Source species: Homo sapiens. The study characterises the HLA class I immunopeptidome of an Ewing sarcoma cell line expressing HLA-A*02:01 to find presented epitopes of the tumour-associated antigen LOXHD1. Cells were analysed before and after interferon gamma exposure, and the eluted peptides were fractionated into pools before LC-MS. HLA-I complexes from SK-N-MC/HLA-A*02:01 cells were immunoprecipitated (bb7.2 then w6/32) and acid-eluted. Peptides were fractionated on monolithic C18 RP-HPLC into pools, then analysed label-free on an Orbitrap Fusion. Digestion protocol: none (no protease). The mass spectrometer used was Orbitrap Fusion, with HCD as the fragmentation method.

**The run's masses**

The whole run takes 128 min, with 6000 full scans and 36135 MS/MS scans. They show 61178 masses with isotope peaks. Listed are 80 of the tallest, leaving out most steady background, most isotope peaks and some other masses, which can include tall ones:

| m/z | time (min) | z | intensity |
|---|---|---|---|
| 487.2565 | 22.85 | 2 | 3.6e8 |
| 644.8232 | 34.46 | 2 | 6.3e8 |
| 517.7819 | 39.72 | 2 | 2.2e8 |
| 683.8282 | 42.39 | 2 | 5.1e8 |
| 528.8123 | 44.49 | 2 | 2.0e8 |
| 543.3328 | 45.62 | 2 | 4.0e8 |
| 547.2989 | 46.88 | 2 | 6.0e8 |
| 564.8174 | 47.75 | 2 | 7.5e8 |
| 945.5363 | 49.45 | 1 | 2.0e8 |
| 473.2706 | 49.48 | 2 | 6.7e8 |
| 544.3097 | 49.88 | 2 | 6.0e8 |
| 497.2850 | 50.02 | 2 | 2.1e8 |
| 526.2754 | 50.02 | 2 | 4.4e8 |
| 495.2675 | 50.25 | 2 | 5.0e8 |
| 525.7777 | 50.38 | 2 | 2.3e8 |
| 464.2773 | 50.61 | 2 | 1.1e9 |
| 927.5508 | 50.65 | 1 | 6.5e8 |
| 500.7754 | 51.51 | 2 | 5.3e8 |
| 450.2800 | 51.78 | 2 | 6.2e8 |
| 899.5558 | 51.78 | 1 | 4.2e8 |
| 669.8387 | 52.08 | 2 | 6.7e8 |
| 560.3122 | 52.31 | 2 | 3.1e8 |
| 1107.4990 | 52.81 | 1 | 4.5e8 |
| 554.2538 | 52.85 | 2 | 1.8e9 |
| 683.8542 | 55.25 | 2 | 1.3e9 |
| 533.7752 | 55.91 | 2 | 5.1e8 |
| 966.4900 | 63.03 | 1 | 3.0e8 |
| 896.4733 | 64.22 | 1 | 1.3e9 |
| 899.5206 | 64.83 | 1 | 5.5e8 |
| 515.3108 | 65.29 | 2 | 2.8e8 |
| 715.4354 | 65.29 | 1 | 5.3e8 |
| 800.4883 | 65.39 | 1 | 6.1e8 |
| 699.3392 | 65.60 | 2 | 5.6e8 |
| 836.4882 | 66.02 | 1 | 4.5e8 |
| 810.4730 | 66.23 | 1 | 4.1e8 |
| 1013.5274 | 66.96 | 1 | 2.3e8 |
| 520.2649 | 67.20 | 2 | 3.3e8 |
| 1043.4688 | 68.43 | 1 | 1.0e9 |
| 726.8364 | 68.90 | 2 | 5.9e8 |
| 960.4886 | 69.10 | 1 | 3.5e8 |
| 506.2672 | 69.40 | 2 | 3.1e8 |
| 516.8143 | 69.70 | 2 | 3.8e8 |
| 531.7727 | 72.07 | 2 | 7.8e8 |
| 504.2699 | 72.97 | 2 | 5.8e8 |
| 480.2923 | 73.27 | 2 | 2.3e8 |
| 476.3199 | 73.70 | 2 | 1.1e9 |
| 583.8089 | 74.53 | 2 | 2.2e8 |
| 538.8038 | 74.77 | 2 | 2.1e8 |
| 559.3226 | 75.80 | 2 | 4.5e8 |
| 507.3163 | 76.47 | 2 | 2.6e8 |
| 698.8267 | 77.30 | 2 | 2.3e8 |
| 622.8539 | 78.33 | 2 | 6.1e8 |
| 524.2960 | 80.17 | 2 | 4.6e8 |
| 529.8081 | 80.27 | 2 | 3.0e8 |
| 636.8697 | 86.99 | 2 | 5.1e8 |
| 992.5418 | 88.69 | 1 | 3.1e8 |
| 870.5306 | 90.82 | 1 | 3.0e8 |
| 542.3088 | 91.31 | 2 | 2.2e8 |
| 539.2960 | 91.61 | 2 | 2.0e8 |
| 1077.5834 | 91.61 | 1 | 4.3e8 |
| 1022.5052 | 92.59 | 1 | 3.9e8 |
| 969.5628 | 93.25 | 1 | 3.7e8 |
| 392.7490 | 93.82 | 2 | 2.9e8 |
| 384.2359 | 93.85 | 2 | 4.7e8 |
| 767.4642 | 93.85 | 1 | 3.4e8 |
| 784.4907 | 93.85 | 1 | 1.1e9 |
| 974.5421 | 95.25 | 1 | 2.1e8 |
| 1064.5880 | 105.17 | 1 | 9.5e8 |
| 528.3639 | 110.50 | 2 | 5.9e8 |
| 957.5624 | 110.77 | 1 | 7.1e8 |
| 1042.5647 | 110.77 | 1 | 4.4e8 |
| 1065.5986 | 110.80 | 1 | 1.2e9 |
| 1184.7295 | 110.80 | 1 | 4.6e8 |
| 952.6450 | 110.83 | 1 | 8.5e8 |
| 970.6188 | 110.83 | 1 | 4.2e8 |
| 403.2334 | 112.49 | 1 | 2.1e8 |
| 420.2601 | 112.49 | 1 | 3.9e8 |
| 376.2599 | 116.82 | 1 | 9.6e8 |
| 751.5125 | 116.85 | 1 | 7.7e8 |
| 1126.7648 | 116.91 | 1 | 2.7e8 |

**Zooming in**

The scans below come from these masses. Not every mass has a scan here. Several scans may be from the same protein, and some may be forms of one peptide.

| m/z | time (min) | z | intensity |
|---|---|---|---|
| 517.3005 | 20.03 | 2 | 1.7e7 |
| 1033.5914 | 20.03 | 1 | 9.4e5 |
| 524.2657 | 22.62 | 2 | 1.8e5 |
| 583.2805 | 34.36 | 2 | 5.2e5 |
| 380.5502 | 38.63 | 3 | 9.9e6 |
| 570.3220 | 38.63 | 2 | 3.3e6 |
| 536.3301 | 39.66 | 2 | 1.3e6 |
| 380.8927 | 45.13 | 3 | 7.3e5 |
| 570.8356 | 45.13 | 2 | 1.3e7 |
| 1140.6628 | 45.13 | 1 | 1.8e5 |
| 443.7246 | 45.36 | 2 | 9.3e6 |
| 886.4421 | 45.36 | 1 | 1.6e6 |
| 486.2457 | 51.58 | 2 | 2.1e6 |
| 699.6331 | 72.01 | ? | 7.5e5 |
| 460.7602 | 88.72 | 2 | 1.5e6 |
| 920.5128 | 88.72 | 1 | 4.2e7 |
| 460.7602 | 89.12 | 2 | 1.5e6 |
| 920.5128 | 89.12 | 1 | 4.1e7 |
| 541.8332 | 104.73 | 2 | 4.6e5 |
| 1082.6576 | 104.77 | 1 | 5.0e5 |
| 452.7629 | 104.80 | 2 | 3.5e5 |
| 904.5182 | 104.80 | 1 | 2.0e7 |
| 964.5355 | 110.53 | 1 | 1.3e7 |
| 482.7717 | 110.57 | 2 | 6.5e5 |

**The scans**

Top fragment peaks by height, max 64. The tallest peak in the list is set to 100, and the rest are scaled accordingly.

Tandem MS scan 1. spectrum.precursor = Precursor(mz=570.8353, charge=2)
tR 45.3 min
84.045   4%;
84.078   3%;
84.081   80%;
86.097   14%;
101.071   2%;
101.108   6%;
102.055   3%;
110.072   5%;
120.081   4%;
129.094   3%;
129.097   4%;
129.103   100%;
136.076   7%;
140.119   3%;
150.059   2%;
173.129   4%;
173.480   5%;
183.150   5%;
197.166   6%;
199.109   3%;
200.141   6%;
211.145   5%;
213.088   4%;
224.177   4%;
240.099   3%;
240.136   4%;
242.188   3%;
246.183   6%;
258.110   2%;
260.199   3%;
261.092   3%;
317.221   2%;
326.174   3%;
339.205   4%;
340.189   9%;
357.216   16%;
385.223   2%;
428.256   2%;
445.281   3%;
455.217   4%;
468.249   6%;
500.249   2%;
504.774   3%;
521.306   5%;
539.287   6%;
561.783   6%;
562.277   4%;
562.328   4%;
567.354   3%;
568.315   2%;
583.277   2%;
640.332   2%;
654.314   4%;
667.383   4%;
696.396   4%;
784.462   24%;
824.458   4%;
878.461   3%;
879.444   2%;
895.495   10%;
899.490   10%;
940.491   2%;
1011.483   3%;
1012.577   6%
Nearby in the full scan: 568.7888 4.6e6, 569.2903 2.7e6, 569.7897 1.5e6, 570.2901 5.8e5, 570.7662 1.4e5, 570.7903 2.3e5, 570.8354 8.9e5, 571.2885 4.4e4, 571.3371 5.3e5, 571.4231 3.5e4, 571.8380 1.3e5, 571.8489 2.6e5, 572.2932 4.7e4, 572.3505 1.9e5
Ions assigned: 84.08 Imm-K-NH3; 784.46 y7; 357.22 b3; 86.10 Imm-L/I; 899.49 y8; 895.50 b8; 340.19 b3-NH3; 101.11 a1; 468.25 internal PLEQ; 1012.58 y9; 539.29 internal PLEQA; 246.18 y2; 84.05 Imm-E-H2O; 696.40 b6; 667.38 internal PLEQAK; 339.21 b3-H2O; 455.22 internal DPLE; 562.33 precursor-NH3^2; 224.18 b2-H2O; 824.46 b7; 878.46 b8-NH3; 102.06 Imm-E; 242.19 b2; 445.28 y4; 567.35 b5; 326.17 internal LDP; 101.07 Imm-Q; 428.26 y4-NH3; 317.22 y3
Best match: KLDPLEQAKV (confidence 0.99)
Source protein: Nuclear nucleic acid-binding protein C1D (C1D, Q13901)

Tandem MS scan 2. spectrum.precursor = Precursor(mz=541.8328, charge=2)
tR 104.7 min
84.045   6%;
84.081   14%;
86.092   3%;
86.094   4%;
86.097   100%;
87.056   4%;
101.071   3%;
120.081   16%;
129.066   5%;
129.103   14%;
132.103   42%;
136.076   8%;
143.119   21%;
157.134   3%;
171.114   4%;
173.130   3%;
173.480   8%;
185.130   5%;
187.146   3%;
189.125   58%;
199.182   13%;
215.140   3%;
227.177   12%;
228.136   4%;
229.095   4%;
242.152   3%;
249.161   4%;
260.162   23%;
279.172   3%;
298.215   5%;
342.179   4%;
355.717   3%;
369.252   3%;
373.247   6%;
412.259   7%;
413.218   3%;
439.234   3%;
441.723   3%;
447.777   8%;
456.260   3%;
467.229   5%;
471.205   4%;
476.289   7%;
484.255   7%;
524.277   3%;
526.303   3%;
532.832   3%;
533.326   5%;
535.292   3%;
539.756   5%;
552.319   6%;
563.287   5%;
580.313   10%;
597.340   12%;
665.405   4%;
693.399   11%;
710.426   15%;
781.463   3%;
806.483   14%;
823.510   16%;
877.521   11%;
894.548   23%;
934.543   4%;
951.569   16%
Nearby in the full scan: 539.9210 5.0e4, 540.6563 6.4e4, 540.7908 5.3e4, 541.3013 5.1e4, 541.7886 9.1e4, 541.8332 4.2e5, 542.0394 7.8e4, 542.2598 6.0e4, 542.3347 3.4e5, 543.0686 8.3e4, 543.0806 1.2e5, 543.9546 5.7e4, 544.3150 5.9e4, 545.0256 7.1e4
Ions assigned: 86.10 Imm-L/I; 189.13 y2; 132.10 y1; 894.55 b9; 260.16 y3; 823.51 b8; 951.57 b10; 710.43 b7; 806.48 b8-NH3; 199.18 a2; 227.18 b2; 597.34 b6; 877.52 b9-NH3; 693.40 b7-NH3; 580.31 b6-NH3; 412.26 internal NLLA; 373.25 y4; 129.07 internal AG; 533.33 precursor-NH3^2; 298.22 b3; 185.13 internal LA; 934.54 b10-NH3; 342.18 internal NNL; 229.10 internal NN; 87.06 Imm-N; 171.11 y2-H2O; 228.14 internal NL; 101.07 internal AG-CO; 413.22 internal ANNL; 532.83 precursor-H2O^2; 157.13 internal LA-CO; 369.25 b4; 242.15 y3-H2O
Best match: LLAANNLLAGL (confidence 0.99)
Source protein: Glyoxylate reductase/hydroxypyruvate reductase (GRHPR, Q9UBQ7)

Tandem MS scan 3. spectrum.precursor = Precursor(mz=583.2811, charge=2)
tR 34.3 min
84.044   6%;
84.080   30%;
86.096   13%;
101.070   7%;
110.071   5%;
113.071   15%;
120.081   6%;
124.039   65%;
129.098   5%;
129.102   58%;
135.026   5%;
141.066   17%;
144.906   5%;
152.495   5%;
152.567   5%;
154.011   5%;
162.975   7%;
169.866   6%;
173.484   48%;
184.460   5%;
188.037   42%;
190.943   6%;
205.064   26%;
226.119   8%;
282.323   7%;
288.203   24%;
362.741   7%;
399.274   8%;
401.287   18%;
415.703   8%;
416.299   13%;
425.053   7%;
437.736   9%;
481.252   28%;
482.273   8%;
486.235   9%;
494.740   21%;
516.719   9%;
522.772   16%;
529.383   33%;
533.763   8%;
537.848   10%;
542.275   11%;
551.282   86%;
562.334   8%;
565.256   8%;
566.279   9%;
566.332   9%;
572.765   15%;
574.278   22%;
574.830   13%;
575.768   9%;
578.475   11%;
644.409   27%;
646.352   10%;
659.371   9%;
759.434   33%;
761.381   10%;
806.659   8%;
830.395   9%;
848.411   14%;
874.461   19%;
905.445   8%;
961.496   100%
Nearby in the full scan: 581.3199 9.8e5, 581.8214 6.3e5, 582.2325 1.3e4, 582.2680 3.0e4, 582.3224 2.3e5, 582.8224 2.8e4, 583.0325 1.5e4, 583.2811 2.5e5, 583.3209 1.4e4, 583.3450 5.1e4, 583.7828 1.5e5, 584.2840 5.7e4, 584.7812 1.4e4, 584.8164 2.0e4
Ions assigned: 961.50 y8; 551.28 precursor-CH4SO^2; 759.43 y6; 529.38 y4; 84.08 Imm-K-NH3; 481.25 y8^2; 644.41 y5; 205.06 b2; 288.20 y2; 574.28 precursor-H2O^2; 874.46 y7; 401.29 y3; 141.07 b2-CH4SO; 86.10 Imm-L/I; 437.74 y7^2
Best match: GM[+15.9949]SDDDKIRL (confidence 0.99)
Source protein: Conserved oligomeric Golgi complex subunit 2 (COG2, Q14746)

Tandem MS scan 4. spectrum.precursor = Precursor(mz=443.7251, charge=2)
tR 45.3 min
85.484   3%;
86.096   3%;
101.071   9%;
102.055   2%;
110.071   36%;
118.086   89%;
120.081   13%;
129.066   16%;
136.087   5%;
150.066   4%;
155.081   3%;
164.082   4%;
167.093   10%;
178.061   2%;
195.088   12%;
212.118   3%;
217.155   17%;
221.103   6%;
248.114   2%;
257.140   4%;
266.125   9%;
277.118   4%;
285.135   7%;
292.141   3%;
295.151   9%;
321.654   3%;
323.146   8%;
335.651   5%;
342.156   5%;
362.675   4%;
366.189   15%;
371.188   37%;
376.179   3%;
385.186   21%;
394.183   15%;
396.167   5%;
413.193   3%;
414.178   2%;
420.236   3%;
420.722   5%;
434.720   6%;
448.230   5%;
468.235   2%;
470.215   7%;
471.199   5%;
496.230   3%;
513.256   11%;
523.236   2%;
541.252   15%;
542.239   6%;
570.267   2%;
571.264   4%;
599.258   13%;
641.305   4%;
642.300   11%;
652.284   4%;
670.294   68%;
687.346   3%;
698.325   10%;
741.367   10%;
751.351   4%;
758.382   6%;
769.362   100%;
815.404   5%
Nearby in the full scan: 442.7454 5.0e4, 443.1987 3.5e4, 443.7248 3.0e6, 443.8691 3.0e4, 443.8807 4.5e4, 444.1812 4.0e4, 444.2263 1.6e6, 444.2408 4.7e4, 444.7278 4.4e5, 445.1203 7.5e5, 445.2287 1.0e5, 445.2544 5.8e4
Ions assigned: 769.36 b8; 118.09 y1; 670.29 b7; 110.07 Imm-H; 385.19 b8^2; 217.16 y2; 129.07 b2; 394.18 b5; 366.19 a5; 541.25 b6; 120.08 Imm-F; 195.09 internal GH; 513.26 a6; 642.30 a7; 741.37 a8; 167.09 internal GH-CO; 266.13 internal AGH; 101.07 a2; 323.15 internal GAGH; 285.14 internal HF; 758.38 y7; 434.72 precursor-H2O^2; 335.65 b7^2; 342.16 internal GHF; 815.40 y8; 396.17 internal HFE-H2O; 471.20 internal GHFE; 652.28 b7-H2O; 751.35 b8-H2O; 257.14 internal HF-CO; 277.12 internal FE; 413.19 internal AGHF; 687.35 y6; 523.24 b6-H2O; 414.18 internal HFE; 102.06 Imm-E
Best match: AGAGHFEVV (confidence 0.99)
Source protein: Protein fem-1 homolog B (FEM1B, Q9UK73)

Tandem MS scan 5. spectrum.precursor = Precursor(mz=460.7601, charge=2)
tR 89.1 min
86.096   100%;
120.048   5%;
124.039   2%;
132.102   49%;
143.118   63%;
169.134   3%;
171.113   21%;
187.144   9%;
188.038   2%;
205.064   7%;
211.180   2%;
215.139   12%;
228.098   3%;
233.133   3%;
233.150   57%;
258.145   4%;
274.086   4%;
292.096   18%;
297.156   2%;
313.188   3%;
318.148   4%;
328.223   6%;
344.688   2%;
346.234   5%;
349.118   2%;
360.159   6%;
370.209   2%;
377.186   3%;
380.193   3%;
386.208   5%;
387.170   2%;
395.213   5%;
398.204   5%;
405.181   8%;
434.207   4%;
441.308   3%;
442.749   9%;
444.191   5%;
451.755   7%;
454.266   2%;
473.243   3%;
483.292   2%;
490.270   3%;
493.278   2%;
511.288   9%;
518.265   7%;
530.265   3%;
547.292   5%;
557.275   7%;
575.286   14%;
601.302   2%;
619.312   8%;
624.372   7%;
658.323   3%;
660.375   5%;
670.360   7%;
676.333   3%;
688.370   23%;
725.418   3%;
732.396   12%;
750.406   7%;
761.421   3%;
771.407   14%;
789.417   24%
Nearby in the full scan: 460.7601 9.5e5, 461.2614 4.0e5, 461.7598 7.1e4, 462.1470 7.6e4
Ions assigned: 86.10 Imm-L/I; 143.12 a2; 233.15 y2; 132.10 y1; 789.42 b8; 688.37 b7; 171.11 b2; 292.10 internal SGM[+15.9949]; 575.29 b6; 771.41 b8-H2O; 732.40 y7-H2O; 215.14 y2-H2O; 511.29 b6-CH4SO; 405.18 internal LSGM[+15.9949]; 557.28 b6-H2O; 670.36 b7-H2O; 624.37 b7-CH4SO; 205.06 internal GM[+15.9949]; 451.76 precursor-H2O^2; 750.41 y7; 328.22 y3-H2O; 660.38 a7; 398.20 b5-CH4SO; 346.23 y3; 547.29 a6; 444.19 b5-H2O; 318.15 internal GM[+15.9949]I; 274.09 internal SGM[+15.9949]-H2O; 258.15 b3; 441.31 y4-H2O; 725.42 b8-CH4SO; 761.42 a8; 297.16 b4-H2O
Best match: GLSGM[+15.9949]ILTL (confidence 0.99)
Source protein: Zinc phosphodiesterase ELAC protein 2 (ELAC2, Q9BQ52)

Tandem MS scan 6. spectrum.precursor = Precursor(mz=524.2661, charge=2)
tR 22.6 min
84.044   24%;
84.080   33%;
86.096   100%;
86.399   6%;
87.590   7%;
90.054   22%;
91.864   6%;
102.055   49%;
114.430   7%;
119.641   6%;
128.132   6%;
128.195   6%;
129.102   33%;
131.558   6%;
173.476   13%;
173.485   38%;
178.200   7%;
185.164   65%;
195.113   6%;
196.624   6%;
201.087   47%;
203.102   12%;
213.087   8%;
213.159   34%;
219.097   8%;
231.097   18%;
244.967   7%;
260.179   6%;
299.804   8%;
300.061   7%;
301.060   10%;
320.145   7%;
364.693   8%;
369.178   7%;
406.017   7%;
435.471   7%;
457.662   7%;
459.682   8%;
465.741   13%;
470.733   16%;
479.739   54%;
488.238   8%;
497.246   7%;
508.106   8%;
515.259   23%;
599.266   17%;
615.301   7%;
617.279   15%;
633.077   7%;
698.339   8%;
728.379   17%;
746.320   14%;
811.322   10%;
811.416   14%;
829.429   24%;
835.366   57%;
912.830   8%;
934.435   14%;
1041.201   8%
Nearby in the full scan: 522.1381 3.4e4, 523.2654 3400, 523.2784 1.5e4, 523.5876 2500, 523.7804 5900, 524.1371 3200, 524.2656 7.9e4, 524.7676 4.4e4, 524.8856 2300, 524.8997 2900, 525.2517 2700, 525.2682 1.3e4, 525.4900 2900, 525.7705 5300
Ions assigned: 86.10 Imm-L/I; 185.16 a2; 835.37 y7; 479.74 b8^2; 102.06 Imm-E; 201.09 y2-H2O; 213.16 b2; 84.08 Imm-K-NH3; 84.04 Imm-E-H2O; 829.43 b7; 515.26 precursor-H2O^2; 90.05 y1; 231.10 internal ET; 728.38 b6; 470.73 b8-H2O^2; 811.42 b7-H2O; 934.44 y8; 203.10 internal ET-CO; 213.09 internal ET-H2O; 364.69 b6^2; 219.10 y2; 320.15 y3
Best match: IVKEEETEA (confidence 0.85); alternatively anything else (confidence 0.15)
Source protein: Transcription intermediary factor 1-beta (TRIM28, Q13263)

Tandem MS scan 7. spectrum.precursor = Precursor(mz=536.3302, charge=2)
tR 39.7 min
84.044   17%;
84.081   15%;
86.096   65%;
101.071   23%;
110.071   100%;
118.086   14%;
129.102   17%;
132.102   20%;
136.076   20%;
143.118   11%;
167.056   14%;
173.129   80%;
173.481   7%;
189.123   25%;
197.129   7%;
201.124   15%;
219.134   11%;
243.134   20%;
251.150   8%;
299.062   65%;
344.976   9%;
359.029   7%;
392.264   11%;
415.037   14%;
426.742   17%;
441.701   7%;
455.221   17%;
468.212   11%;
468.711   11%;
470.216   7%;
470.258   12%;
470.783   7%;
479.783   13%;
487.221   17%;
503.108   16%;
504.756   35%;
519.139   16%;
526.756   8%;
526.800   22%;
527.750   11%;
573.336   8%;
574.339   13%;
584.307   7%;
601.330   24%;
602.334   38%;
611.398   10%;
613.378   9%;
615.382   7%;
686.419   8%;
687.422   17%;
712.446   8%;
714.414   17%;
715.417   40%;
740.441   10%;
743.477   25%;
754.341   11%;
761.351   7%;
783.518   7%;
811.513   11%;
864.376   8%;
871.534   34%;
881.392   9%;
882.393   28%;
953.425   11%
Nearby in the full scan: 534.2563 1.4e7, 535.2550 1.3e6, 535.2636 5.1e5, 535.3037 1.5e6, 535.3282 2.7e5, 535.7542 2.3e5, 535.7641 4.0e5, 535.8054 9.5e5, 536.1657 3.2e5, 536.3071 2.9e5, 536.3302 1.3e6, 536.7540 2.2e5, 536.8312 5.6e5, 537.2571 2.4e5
Ions assigned: 173.13 a2; 86.10 Imm-L/I; 871.53 y7; 743.48 y6; 101.07 Imm-Q; 132.10 y1; 243.13 y2-H2O; 84.04 Imm-E-H2O; 201.12 b2; 84.08 Imm-K-NH3; 811.51 b7; 613.38 b5; 712.45 b6; 615.38 y5; 470.78 b8^2; 783.52 a7
Best match: SLQKRVVEL (confidence 0.99)
Source protein: Golgin subfamily B member 1 (GOLGB1, Q14789)

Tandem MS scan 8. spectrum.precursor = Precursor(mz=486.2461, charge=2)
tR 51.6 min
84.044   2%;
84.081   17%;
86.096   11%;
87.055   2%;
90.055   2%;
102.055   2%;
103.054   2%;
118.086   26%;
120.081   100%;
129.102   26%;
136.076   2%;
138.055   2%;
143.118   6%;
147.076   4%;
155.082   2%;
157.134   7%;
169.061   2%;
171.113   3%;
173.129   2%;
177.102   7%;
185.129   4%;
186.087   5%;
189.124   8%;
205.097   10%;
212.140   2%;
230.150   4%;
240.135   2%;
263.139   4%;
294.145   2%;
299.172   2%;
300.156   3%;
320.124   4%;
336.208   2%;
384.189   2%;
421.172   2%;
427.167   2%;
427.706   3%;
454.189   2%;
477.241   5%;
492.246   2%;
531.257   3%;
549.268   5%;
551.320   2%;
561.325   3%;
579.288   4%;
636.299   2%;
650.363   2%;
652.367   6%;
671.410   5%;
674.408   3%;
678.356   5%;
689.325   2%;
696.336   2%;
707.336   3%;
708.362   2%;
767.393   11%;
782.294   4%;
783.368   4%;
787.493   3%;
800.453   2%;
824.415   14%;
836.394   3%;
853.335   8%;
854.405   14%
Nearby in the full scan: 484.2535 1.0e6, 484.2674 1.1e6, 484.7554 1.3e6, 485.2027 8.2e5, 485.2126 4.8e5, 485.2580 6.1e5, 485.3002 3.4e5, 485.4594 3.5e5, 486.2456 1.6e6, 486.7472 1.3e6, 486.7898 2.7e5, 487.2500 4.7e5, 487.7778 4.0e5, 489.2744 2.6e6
Ions assigned: 120.08 Imm-F; 118.09 y1; 84.08 Imm-K-NH3; 854.41 b8; 824.42 y8; 767.39 y7; 205.10 b2; 189.12 y2; 177.10 a2; 652.37 y6; 549.27 b5; 477.24 precursor-H2O^2; 320.12 b3; 230.15 internal TK; 783.37 b7; 171.11 y2-H2O; 427.71 b8^2; 531.26 b5-H2O; 836.39 b8-H2O; 421.17 b4; 551.32 y5; 212.14 internal TK-H2O; 696.34 b6; 492.25 internal DTKF
Best match: FGDTKFSAV (confidence 0.99)
Source protein: Transcription intermediary factor 1-beta (TRIM28, Q13263)
Probable second peptide in the scan: GQLISVEKV, charge 2, m/z 486.79; its peaks: 186.09 b2; 299.17 b3; 561.33 y5; 674.41 y6; 787.49 y7

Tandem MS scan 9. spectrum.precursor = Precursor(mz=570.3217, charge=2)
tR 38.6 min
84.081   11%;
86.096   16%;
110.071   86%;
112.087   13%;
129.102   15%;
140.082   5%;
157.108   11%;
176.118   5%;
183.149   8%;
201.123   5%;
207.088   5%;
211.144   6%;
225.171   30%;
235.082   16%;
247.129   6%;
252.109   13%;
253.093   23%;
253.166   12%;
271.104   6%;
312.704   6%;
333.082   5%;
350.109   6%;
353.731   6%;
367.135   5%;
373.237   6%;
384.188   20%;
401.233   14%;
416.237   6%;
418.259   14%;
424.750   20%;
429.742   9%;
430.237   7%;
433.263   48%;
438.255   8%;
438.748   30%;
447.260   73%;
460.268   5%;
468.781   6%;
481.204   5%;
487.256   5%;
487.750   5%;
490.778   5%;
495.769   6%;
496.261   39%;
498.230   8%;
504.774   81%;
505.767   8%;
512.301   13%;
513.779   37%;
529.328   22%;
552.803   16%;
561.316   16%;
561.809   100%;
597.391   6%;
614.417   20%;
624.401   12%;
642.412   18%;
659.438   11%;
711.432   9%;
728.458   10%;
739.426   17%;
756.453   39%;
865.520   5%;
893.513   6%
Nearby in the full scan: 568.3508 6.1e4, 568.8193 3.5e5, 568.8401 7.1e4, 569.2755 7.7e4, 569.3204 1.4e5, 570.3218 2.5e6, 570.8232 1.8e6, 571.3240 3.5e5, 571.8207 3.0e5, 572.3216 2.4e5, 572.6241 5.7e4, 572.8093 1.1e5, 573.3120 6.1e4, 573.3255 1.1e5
Ions assigned: 561.81 precursor-NH3^2; 110.07 Imm-H; 504.77 b8^2; 447.26 b7^2; 496.26 b8-NH3^2; 756.45 b6; 438.75 b7-NH3^2; 253.09 internal HD; 529.33 b4; 384.19 y3; 614.42 a5; 642.41 b5; 739.43 b6-NH3; 86.10 Imm-L/I; 561.32 precursor-H2O^2; 401.23 b3; 252.11 internal NH; 512.30 b4-NH3; 112.09 Imm-R-NH3; 624.40 b5-H2O; 253.17 b2-NH3; 84.08 Imm-K-NH3; 728.46 a6; 438.26 b7-H2O^2; 498.23 y4; 495.77 b8-H2O^2; 373.24 a3; 893.51 b7; 312.70 b5-H2O^2; 247.13 y2; 865.52 a7; 367.14 internal NHD; 481.20 y4-NH3
Best match: RLMKINHDL (confidence 0.99)
Source protein: RILP-like protein 1 (RILPL1, Q5EBL4)

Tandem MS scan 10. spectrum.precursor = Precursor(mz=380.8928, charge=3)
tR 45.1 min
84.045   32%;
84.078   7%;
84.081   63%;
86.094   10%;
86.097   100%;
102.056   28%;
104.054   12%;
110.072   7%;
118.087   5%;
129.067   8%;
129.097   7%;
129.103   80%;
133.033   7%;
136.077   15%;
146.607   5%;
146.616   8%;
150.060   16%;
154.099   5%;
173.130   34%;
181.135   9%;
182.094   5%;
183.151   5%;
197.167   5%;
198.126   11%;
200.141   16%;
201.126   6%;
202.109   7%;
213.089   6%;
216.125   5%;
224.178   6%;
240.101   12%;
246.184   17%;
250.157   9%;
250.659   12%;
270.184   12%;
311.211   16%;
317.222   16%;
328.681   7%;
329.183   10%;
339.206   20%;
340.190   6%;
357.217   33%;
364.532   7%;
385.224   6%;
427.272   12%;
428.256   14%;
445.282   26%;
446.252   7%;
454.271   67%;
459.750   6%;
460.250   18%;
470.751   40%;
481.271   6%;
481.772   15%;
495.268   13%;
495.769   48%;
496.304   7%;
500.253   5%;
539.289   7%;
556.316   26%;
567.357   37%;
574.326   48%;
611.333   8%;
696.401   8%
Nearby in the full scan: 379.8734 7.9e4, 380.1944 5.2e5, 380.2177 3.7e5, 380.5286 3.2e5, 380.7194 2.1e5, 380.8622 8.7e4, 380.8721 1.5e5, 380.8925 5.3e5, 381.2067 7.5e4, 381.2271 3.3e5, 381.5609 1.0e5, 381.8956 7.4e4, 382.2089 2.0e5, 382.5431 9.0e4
Same neutral mass as scan 1, at another charge and at about the same time. Shared peaks include that scan's b3, b5, b6, y2, y3 and y4.
Ions assigned: 86.10 Imm-L/I; 454.27 b4; 84.08 Imm-K-NH3; 574.33 y5; 567.36 b5; 357.22 b3; 84.05 Imm-E-H2O; 102.06 Imm-E; 445.28 y4; 556.32 y5-H2O; 339.21 b3-H2O; 246.18 y2; 317.22 y3; 428.26 y4-NH3; 427.27 y4-H2O; 696.40 b6; 539.29 internal PLEQA; 340.19 b3-NH3; 224.18 b2-H2O; 118.09 y1
Best match: KLDPLEQAKV (confidence 0.99)
Source protein: Nuclear nucleic acid-binding protein C1D (C1D, Q13901)

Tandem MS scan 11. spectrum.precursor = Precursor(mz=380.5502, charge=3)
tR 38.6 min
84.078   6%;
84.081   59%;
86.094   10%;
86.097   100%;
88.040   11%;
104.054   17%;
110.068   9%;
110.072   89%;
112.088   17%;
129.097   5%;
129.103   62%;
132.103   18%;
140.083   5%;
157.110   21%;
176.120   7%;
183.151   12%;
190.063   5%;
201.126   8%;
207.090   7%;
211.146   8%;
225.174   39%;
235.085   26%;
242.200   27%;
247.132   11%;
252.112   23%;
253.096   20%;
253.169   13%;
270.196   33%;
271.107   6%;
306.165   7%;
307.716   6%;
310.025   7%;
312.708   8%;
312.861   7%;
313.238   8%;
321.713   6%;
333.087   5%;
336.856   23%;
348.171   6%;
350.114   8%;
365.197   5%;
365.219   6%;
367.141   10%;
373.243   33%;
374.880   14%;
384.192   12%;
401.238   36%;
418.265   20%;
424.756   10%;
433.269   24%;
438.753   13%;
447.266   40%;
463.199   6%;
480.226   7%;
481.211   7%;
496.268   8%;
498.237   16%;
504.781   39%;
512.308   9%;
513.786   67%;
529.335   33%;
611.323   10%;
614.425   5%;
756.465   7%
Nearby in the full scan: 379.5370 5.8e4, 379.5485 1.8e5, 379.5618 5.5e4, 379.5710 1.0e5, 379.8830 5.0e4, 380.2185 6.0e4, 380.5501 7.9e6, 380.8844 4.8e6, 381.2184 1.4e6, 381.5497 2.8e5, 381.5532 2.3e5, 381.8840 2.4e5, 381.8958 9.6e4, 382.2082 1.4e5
The same neutral mass as scan 9, in a different charge state and at about the same time. The peaks in common include that scan's b3, b4, b6, b7^2, b8^2, y2, y3 and y4.
Ions assigned: 86.10 Imm-L/I; 110.07 Imm-H; 84.08 Imm-K-NH3; 447.27 b7^2; 504.78 b8^2; 401.24 b3; 529.34 b4; 373.24 a3; 270.20 b2; 242.20 a2; 252.11 internal NH; 253.10 internal HD; 132.10 y1; 112.09 Imm-R-NH3; 104.05 Imm-M; 498.24 y4; 374.88 precursor-NH3^3; 253.17 b2-NH3; 438.75 b7-NH3^2; 384.19 y3; 88.04 Imm-D; 247.13 y2; 611.32 y5; 367.14 internal NHD; 512.31 b4-NH3; 201.13 b3^2; 496.27 b8-NH3^2; 312.71 b5-H2O^2; 756.47 b6; 481.21 y4-NH3; 306.17 y5^2; 480.23 y4-H2O; 321.71 b5^2; 365.20 internal INH
Best match: RLMKINHDL (confidence 0.99)
Source protein: RILP-like protein 1 (RILPL1, Q5EBL4)

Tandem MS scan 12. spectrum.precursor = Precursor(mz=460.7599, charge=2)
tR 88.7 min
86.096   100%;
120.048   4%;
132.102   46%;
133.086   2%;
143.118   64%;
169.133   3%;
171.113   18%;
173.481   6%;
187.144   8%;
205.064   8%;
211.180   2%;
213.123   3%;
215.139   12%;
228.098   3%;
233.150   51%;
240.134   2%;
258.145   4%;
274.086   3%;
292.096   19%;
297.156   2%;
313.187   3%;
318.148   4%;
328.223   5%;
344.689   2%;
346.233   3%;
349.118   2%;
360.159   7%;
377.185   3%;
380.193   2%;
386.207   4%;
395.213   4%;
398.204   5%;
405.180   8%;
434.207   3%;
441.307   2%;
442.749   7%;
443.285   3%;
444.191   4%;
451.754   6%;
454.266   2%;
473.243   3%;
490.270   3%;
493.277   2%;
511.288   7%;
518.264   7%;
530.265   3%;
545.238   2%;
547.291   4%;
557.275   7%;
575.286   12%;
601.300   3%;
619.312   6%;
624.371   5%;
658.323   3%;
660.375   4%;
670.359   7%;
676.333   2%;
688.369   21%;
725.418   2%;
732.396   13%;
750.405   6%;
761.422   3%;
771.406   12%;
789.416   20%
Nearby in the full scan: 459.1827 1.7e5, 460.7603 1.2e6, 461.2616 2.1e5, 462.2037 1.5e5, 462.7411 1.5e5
The same precursor as scan 5 and at about the same time. Recurring here: that scan's b3, b6, b7, b8, y1, y2, y3 and y7.
Ions assigned: 86.10 Imm-L/I; 143.12 a2; 233.15 y2; 132.10 y1; 688.37 b7; 789.42 b8; 292.10 internal SGM[+15.9949]; 171.11 b2; 732.40 y7-H2O; 771.41 b8-H2O; 575.29 b6; 215.14 y2-H2O; 405.18 internal LSGM[+15.9949]; 205.06 internal GM[+15.9949]; 511.29 b6-CH4SO; 557.28 b6-H2O; 670.36 b7-H2O; 750.41 y7; 451.75 precursor-H2O^2; 398.20 b5-CH4SO; 624.37 b7-CH4SO; 328.22 y3-H2O; 547.29 a6; 660.38 a7; 258.15 b3; 444.19 b5-H2O; 318.15 internal GM[+15.9949]I; 346.23 y3; 274.09 internal SGM[+15.9949]-H2O; 761.42 a8; 725.42 b8-CH4SO; 297.16 b4-H2O; 240.13 b3-H2O; 441.31 y4-H2O
Best match: GLSGM[+15.9949]ILTL (confidence 0.99)
Source protein: Zinc phosphodiesterase ELAC protein 2 (ELAC2, Q9BQ52)

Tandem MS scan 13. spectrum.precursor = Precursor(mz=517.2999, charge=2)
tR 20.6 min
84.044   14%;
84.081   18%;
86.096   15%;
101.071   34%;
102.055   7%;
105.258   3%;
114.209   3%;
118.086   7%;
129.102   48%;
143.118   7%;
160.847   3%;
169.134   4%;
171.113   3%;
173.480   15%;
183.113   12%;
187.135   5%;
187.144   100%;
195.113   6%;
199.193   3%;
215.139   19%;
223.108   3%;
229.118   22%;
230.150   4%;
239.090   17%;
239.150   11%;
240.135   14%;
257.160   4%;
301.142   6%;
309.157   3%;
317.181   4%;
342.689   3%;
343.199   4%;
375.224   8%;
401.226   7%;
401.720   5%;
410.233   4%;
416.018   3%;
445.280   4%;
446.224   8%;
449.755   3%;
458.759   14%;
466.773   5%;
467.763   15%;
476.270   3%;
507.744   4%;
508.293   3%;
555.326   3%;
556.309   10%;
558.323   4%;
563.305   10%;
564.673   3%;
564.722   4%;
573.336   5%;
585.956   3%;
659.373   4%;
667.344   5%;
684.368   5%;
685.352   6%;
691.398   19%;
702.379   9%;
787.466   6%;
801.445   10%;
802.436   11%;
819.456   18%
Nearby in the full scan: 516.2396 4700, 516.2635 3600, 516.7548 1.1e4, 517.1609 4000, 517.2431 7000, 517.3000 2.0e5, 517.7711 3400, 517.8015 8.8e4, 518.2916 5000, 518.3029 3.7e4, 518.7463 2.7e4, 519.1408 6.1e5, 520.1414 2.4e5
Ions assigned: 187.14 a2; 101.07 Imm-Q; 229.12 y2-H2O; 215.14 b2; 691.40 y6; 84.08 Imm-K-NH3; 819.46 y7; 86.10 Imm-L/I; 458.76 b8^2; 84.04 Imm-E-H2O; 802.44 y7-NH3; 563.31 y5; 801.45 y7-H2O; 375.22 y3; 446.22 internal STKE; 401.23 y7-H2O^2; 102.06 Imm-E; 118.09 y1; 787.47 b7; 401.72 y7-NH3^2; 466.77 y8^2; 230.15 internal TK; 317.18 internal KST; 410.23 y7^2; 343.20 b3; 659.37 b6; 445.28 internal KSTK; 257.16 internal QK; 558.32 b5; 476.27 y4; 449.76 b8-H2O^2; 508.29 precursor-H2O^2
Best match: TLQKSTKEV (confidence 0.99)
Source protein: Transcription intermediary factor 1-beta (TRIM28, Q13263)

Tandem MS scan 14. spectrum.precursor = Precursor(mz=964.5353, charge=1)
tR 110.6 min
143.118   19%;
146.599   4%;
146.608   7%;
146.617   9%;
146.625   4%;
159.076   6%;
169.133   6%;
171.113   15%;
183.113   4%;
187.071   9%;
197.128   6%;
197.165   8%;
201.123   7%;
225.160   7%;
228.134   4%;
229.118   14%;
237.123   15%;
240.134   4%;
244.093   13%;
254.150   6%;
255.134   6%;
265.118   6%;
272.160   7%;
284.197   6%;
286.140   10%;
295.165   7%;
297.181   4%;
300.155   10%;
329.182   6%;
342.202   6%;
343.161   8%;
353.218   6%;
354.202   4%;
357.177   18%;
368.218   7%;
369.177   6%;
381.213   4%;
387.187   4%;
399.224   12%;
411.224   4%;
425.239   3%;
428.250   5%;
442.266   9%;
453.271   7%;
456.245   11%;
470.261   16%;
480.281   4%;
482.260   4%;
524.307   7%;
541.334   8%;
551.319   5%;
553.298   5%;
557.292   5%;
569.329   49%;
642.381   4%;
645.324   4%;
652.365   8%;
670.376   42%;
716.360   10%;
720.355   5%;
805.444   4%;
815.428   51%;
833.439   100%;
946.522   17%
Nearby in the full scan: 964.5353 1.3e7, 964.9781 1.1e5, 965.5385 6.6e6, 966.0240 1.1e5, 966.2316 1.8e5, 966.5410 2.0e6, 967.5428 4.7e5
Ions assigned: 833.44 b8; 815.43 b8-H2O; 569.33 b6; 670.38 b7; 143.12 a2; 946.52 precursor-H2O; 470.26 b5; 171.11 b2; 237.12 internal TY-CO; 229.12 internal LD; 399.22 b4; 286.14 internal DAV; 300.16 internal LDA; 442.27 a5; 187.07 internal DA; 652.37 b7-H2O; 541.33 a6; 272.16 internal AVT; 295.17 y2; 201.12 internal VT; 265.12 internal TY; 284.20 b3; 254.15 internal AVT-H2O; 342.20 internal LLD; 159.08 internal DA-CO; 551.32 b6-H2O; 387.19 internal DAVT; 183.11 internal VT-H2O; 805.44 a8; 642.38 a7; 381.21 b4-H2O
Best match: GLLDAVTYL (confidence 0.99)
Source protein: Cytosolic phospholipase A2 gamma (PLA2G4C, Q9UP65)

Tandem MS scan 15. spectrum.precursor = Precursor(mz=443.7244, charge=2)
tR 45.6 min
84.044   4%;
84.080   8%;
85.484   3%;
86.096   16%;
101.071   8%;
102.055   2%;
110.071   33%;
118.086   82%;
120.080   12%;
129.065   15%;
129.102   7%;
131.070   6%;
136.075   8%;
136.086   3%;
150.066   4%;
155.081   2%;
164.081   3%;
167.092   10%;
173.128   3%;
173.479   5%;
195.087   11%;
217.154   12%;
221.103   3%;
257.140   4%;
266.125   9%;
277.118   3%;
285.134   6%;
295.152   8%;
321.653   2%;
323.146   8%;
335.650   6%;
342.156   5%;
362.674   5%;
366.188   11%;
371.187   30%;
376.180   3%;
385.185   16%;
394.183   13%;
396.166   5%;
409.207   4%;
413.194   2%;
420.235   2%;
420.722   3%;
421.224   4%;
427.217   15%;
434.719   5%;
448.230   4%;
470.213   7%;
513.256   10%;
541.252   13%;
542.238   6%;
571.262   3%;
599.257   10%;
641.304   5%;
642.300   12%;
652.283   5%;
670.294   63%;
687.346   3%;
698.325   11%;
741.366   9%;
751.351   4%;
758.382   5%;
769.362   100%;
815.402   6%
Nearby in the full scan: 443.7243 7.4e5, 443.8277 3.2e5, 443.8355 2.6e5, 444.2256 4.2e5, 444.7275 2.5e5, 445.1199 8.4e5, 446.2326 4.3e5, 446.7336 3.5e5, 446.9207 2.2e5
Same precursor as scan 4 and at about the same time. Recurring here: scan 4's b7^2, b8, b8^2, y1, y2, y6, y7 and y8.
Ions assigned: 769.36 b8; 118.09 y1; 670.29 b7; 110.07 Imm-H; 385.19 b8^2; 129.07 b2; 394.18 b5; 541.25 b6; 217.15 y2; 120.08 Imm-F; 642.30 a7; 366.19 a5; 195.09 internal GH; 513.26 a6; 167.09 internal GH-CO; 741.37 a8; 266.13 internal AGH; 101.07 a2; 323.15 internal GAGH; 815.40 y8; 335.65 b7^2; 285.13 internal HF; 758.38 y7; 434.72 precursor-H2O^2; 652.28 b7-H2O; 342.16 internal GHF; 751.35 b8-H2O; 84.04 Imm-E-H2O; 257.14 internal HF-CO; 687.35 y6; 277.12 internal FE; 102.06 Imm-E; 413.19 internal AGHF
Best match: AGAGHFEVV (confidence 0.99)
Source protein: Protein fem-1 homolog B (FEM1B, Q9UK73)

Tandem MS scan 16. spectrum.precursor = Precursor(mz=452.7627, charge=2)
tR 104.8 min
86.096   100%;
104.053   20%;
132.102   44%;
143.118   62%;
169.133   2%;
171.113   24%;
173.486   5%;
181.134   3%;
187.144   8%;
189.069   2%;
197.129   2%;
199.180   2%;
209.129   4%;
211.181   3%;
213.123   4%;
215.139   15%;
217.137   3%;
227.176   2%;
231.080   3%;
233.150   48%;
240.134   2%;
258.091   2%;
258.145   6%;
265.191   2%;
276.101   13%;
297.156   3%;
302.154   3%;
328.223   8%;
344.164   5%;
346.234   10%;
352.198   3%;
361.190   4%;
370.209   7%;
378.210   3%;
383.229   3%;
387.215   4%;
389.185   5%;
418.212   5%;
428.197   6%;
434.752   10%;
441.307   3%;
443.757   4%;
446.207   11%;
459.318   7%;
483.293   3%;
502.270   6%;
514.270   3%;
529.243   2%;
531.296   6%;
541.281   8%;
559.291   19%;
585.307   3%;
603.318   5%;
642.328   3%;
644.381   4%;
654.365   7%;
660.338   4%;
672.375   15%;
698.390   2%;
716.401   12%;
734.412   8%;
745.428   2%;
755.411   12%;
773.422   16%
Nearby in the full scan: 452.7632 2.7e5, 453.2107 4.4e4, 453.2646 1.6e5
Relative to scan 12, this peptide measures about 15.99 Da lighter. Shared peaks include scan 12's b2, b3, y1, y2 and y3. Shifted by that mass: that scan's b6 to 559.29, b7 to 672.38, b8 to 773.42, y7 to 734.41.
Ions assigned: 86.10 Imm-L/I; 143.12 a2; 233.15 y2; 132.10 y1; 171.11 b2; 104.05 Imm-M; 559.29 b6; 773.42 b8; 672.38 b7; 215.14 y2-H2O; 276.10 internal SGM; 755.41 b8-H2O; 716.40 y7-H2O; 446.21 b5; 346.23 y3; 541.28 b6-H2O; 734.41 y7; 328.22 y3-H2O; 459.32 y4; 654.37 b7-H2O; 258.15 b3; 531.30 a6; 428.20 b5-H2O; 389.19 internal LSGM; 418.21 a5; 443.76 precursor-H2O^2; 644.38 a7; 441.31 y4-H2O; 297.16 b4-H2O; 302.15 internal GMI; 189.07 internal GM; 745.43 a8; 240.13 b3-H2O; 199.18 internal IL-CO; 258.09 internal SGM-H2O; 227.18 internal IL
Best match: GLSGMILTL (confidence 0.99)
Source protein: Zinc phosphodiesterase ELAC protein 2 (ELAC2, Q9BQ52)

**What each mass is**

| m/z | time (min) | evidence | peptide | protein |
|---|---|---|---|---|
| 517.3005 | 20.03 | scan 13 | TLQKSTKEV | TRIM28 |
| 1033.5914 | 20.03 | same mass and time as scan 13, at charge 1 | TLQKSTKEV | TRIM28 |
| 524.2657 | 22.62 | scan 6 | IVKEEETEA | TRIM28 |
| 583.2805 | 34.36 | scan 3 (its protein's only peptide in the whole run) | GM[+15.9949]SDDDKIRL | COG2 (rests on one peptide) |
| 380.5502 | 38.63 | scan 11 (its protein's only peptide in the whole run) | RLMKINHDL | RILPL1 (rests on one peptide) |
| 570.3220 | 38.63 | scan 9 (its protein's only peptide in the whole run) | RLMKINHDL | RILPL1 (rests on one peptide) |
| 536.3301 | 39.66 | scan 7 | SLQKRVVEL | GOLGB1 |
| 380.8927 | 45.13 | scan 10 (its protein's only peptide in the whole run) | KLDPLEQAKV | C1D (rests on one peptide) |
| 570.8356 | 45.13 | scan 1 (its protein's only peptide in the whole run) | KLDPLEQAKV | C1D (rests on one peptide) |
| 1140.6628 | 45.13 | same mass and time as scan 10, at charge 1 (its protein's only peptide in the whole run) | KLDPLEQAKV | C1D (rests on one peptide) |
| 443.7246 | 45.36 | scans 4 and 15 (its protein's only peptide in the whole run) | AGAGHFEVV | FEM1B (rests on one peptide) |
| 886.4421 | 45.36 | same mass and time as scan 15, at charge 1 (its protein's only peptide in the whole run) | AGAGHFEVV | FEM1B (rests on one peptide) |
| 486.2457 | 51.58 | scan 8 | FGDTKFSAV | TRIM28 |
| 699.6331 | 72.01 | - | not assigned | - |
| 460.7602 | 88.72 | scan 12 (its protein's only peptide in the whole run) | GLSGM[+15.9949]ILTL | ELAC2 (rests on one peptide) |
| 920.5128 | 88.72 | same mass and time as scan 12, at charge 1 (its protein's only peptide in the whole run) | GLSGM[+15.9949]ILTL | ELAC2 (rests on one peptide) |
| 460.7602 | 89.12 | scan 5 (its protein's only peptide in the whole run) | GLSGM[+15.9949]ILTL | ELAC2 (rests on one peptide) |
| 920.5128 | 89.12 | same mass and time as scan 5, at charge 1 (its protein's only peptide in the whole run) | GLSGM[+15.9949]ILTL | ELAC2 (rests on one peptide) |
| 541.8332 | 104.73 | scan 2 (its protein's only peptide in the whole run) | LLAANNLLAGL | GRHPR (rests on one peptide) |
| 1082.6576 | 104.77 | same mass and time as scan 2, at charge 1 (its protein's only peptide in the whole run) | LLAANNLLAGL | GRHPR (rests on one peptide) |
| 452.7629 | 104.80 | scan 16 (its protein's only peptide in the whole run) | GLSGMILTL | ELAC2 (rests on one peptide) |
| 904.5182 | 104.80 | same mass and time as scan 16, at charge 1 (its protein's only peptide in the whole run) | GLSGMILTL | ELAC2 (rests on one peptide) |
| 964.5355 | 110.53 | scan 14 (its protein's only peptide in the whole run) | GLLDAVTYL | PLA2G4C (rests on one peptide) |
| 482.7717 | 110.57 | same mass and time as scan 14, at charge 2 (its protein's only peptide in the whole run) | GLLDAVTYL | PLA2G4C (rests on one peptide) |

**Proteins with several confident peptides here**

- Scans 6, 8 and 13: 3 peptides of Transcription intermediary factor 1-beta (TRIM28, Q13263). These scans cover residues 269-277, 552-560 and 800-808 of its 835 residues.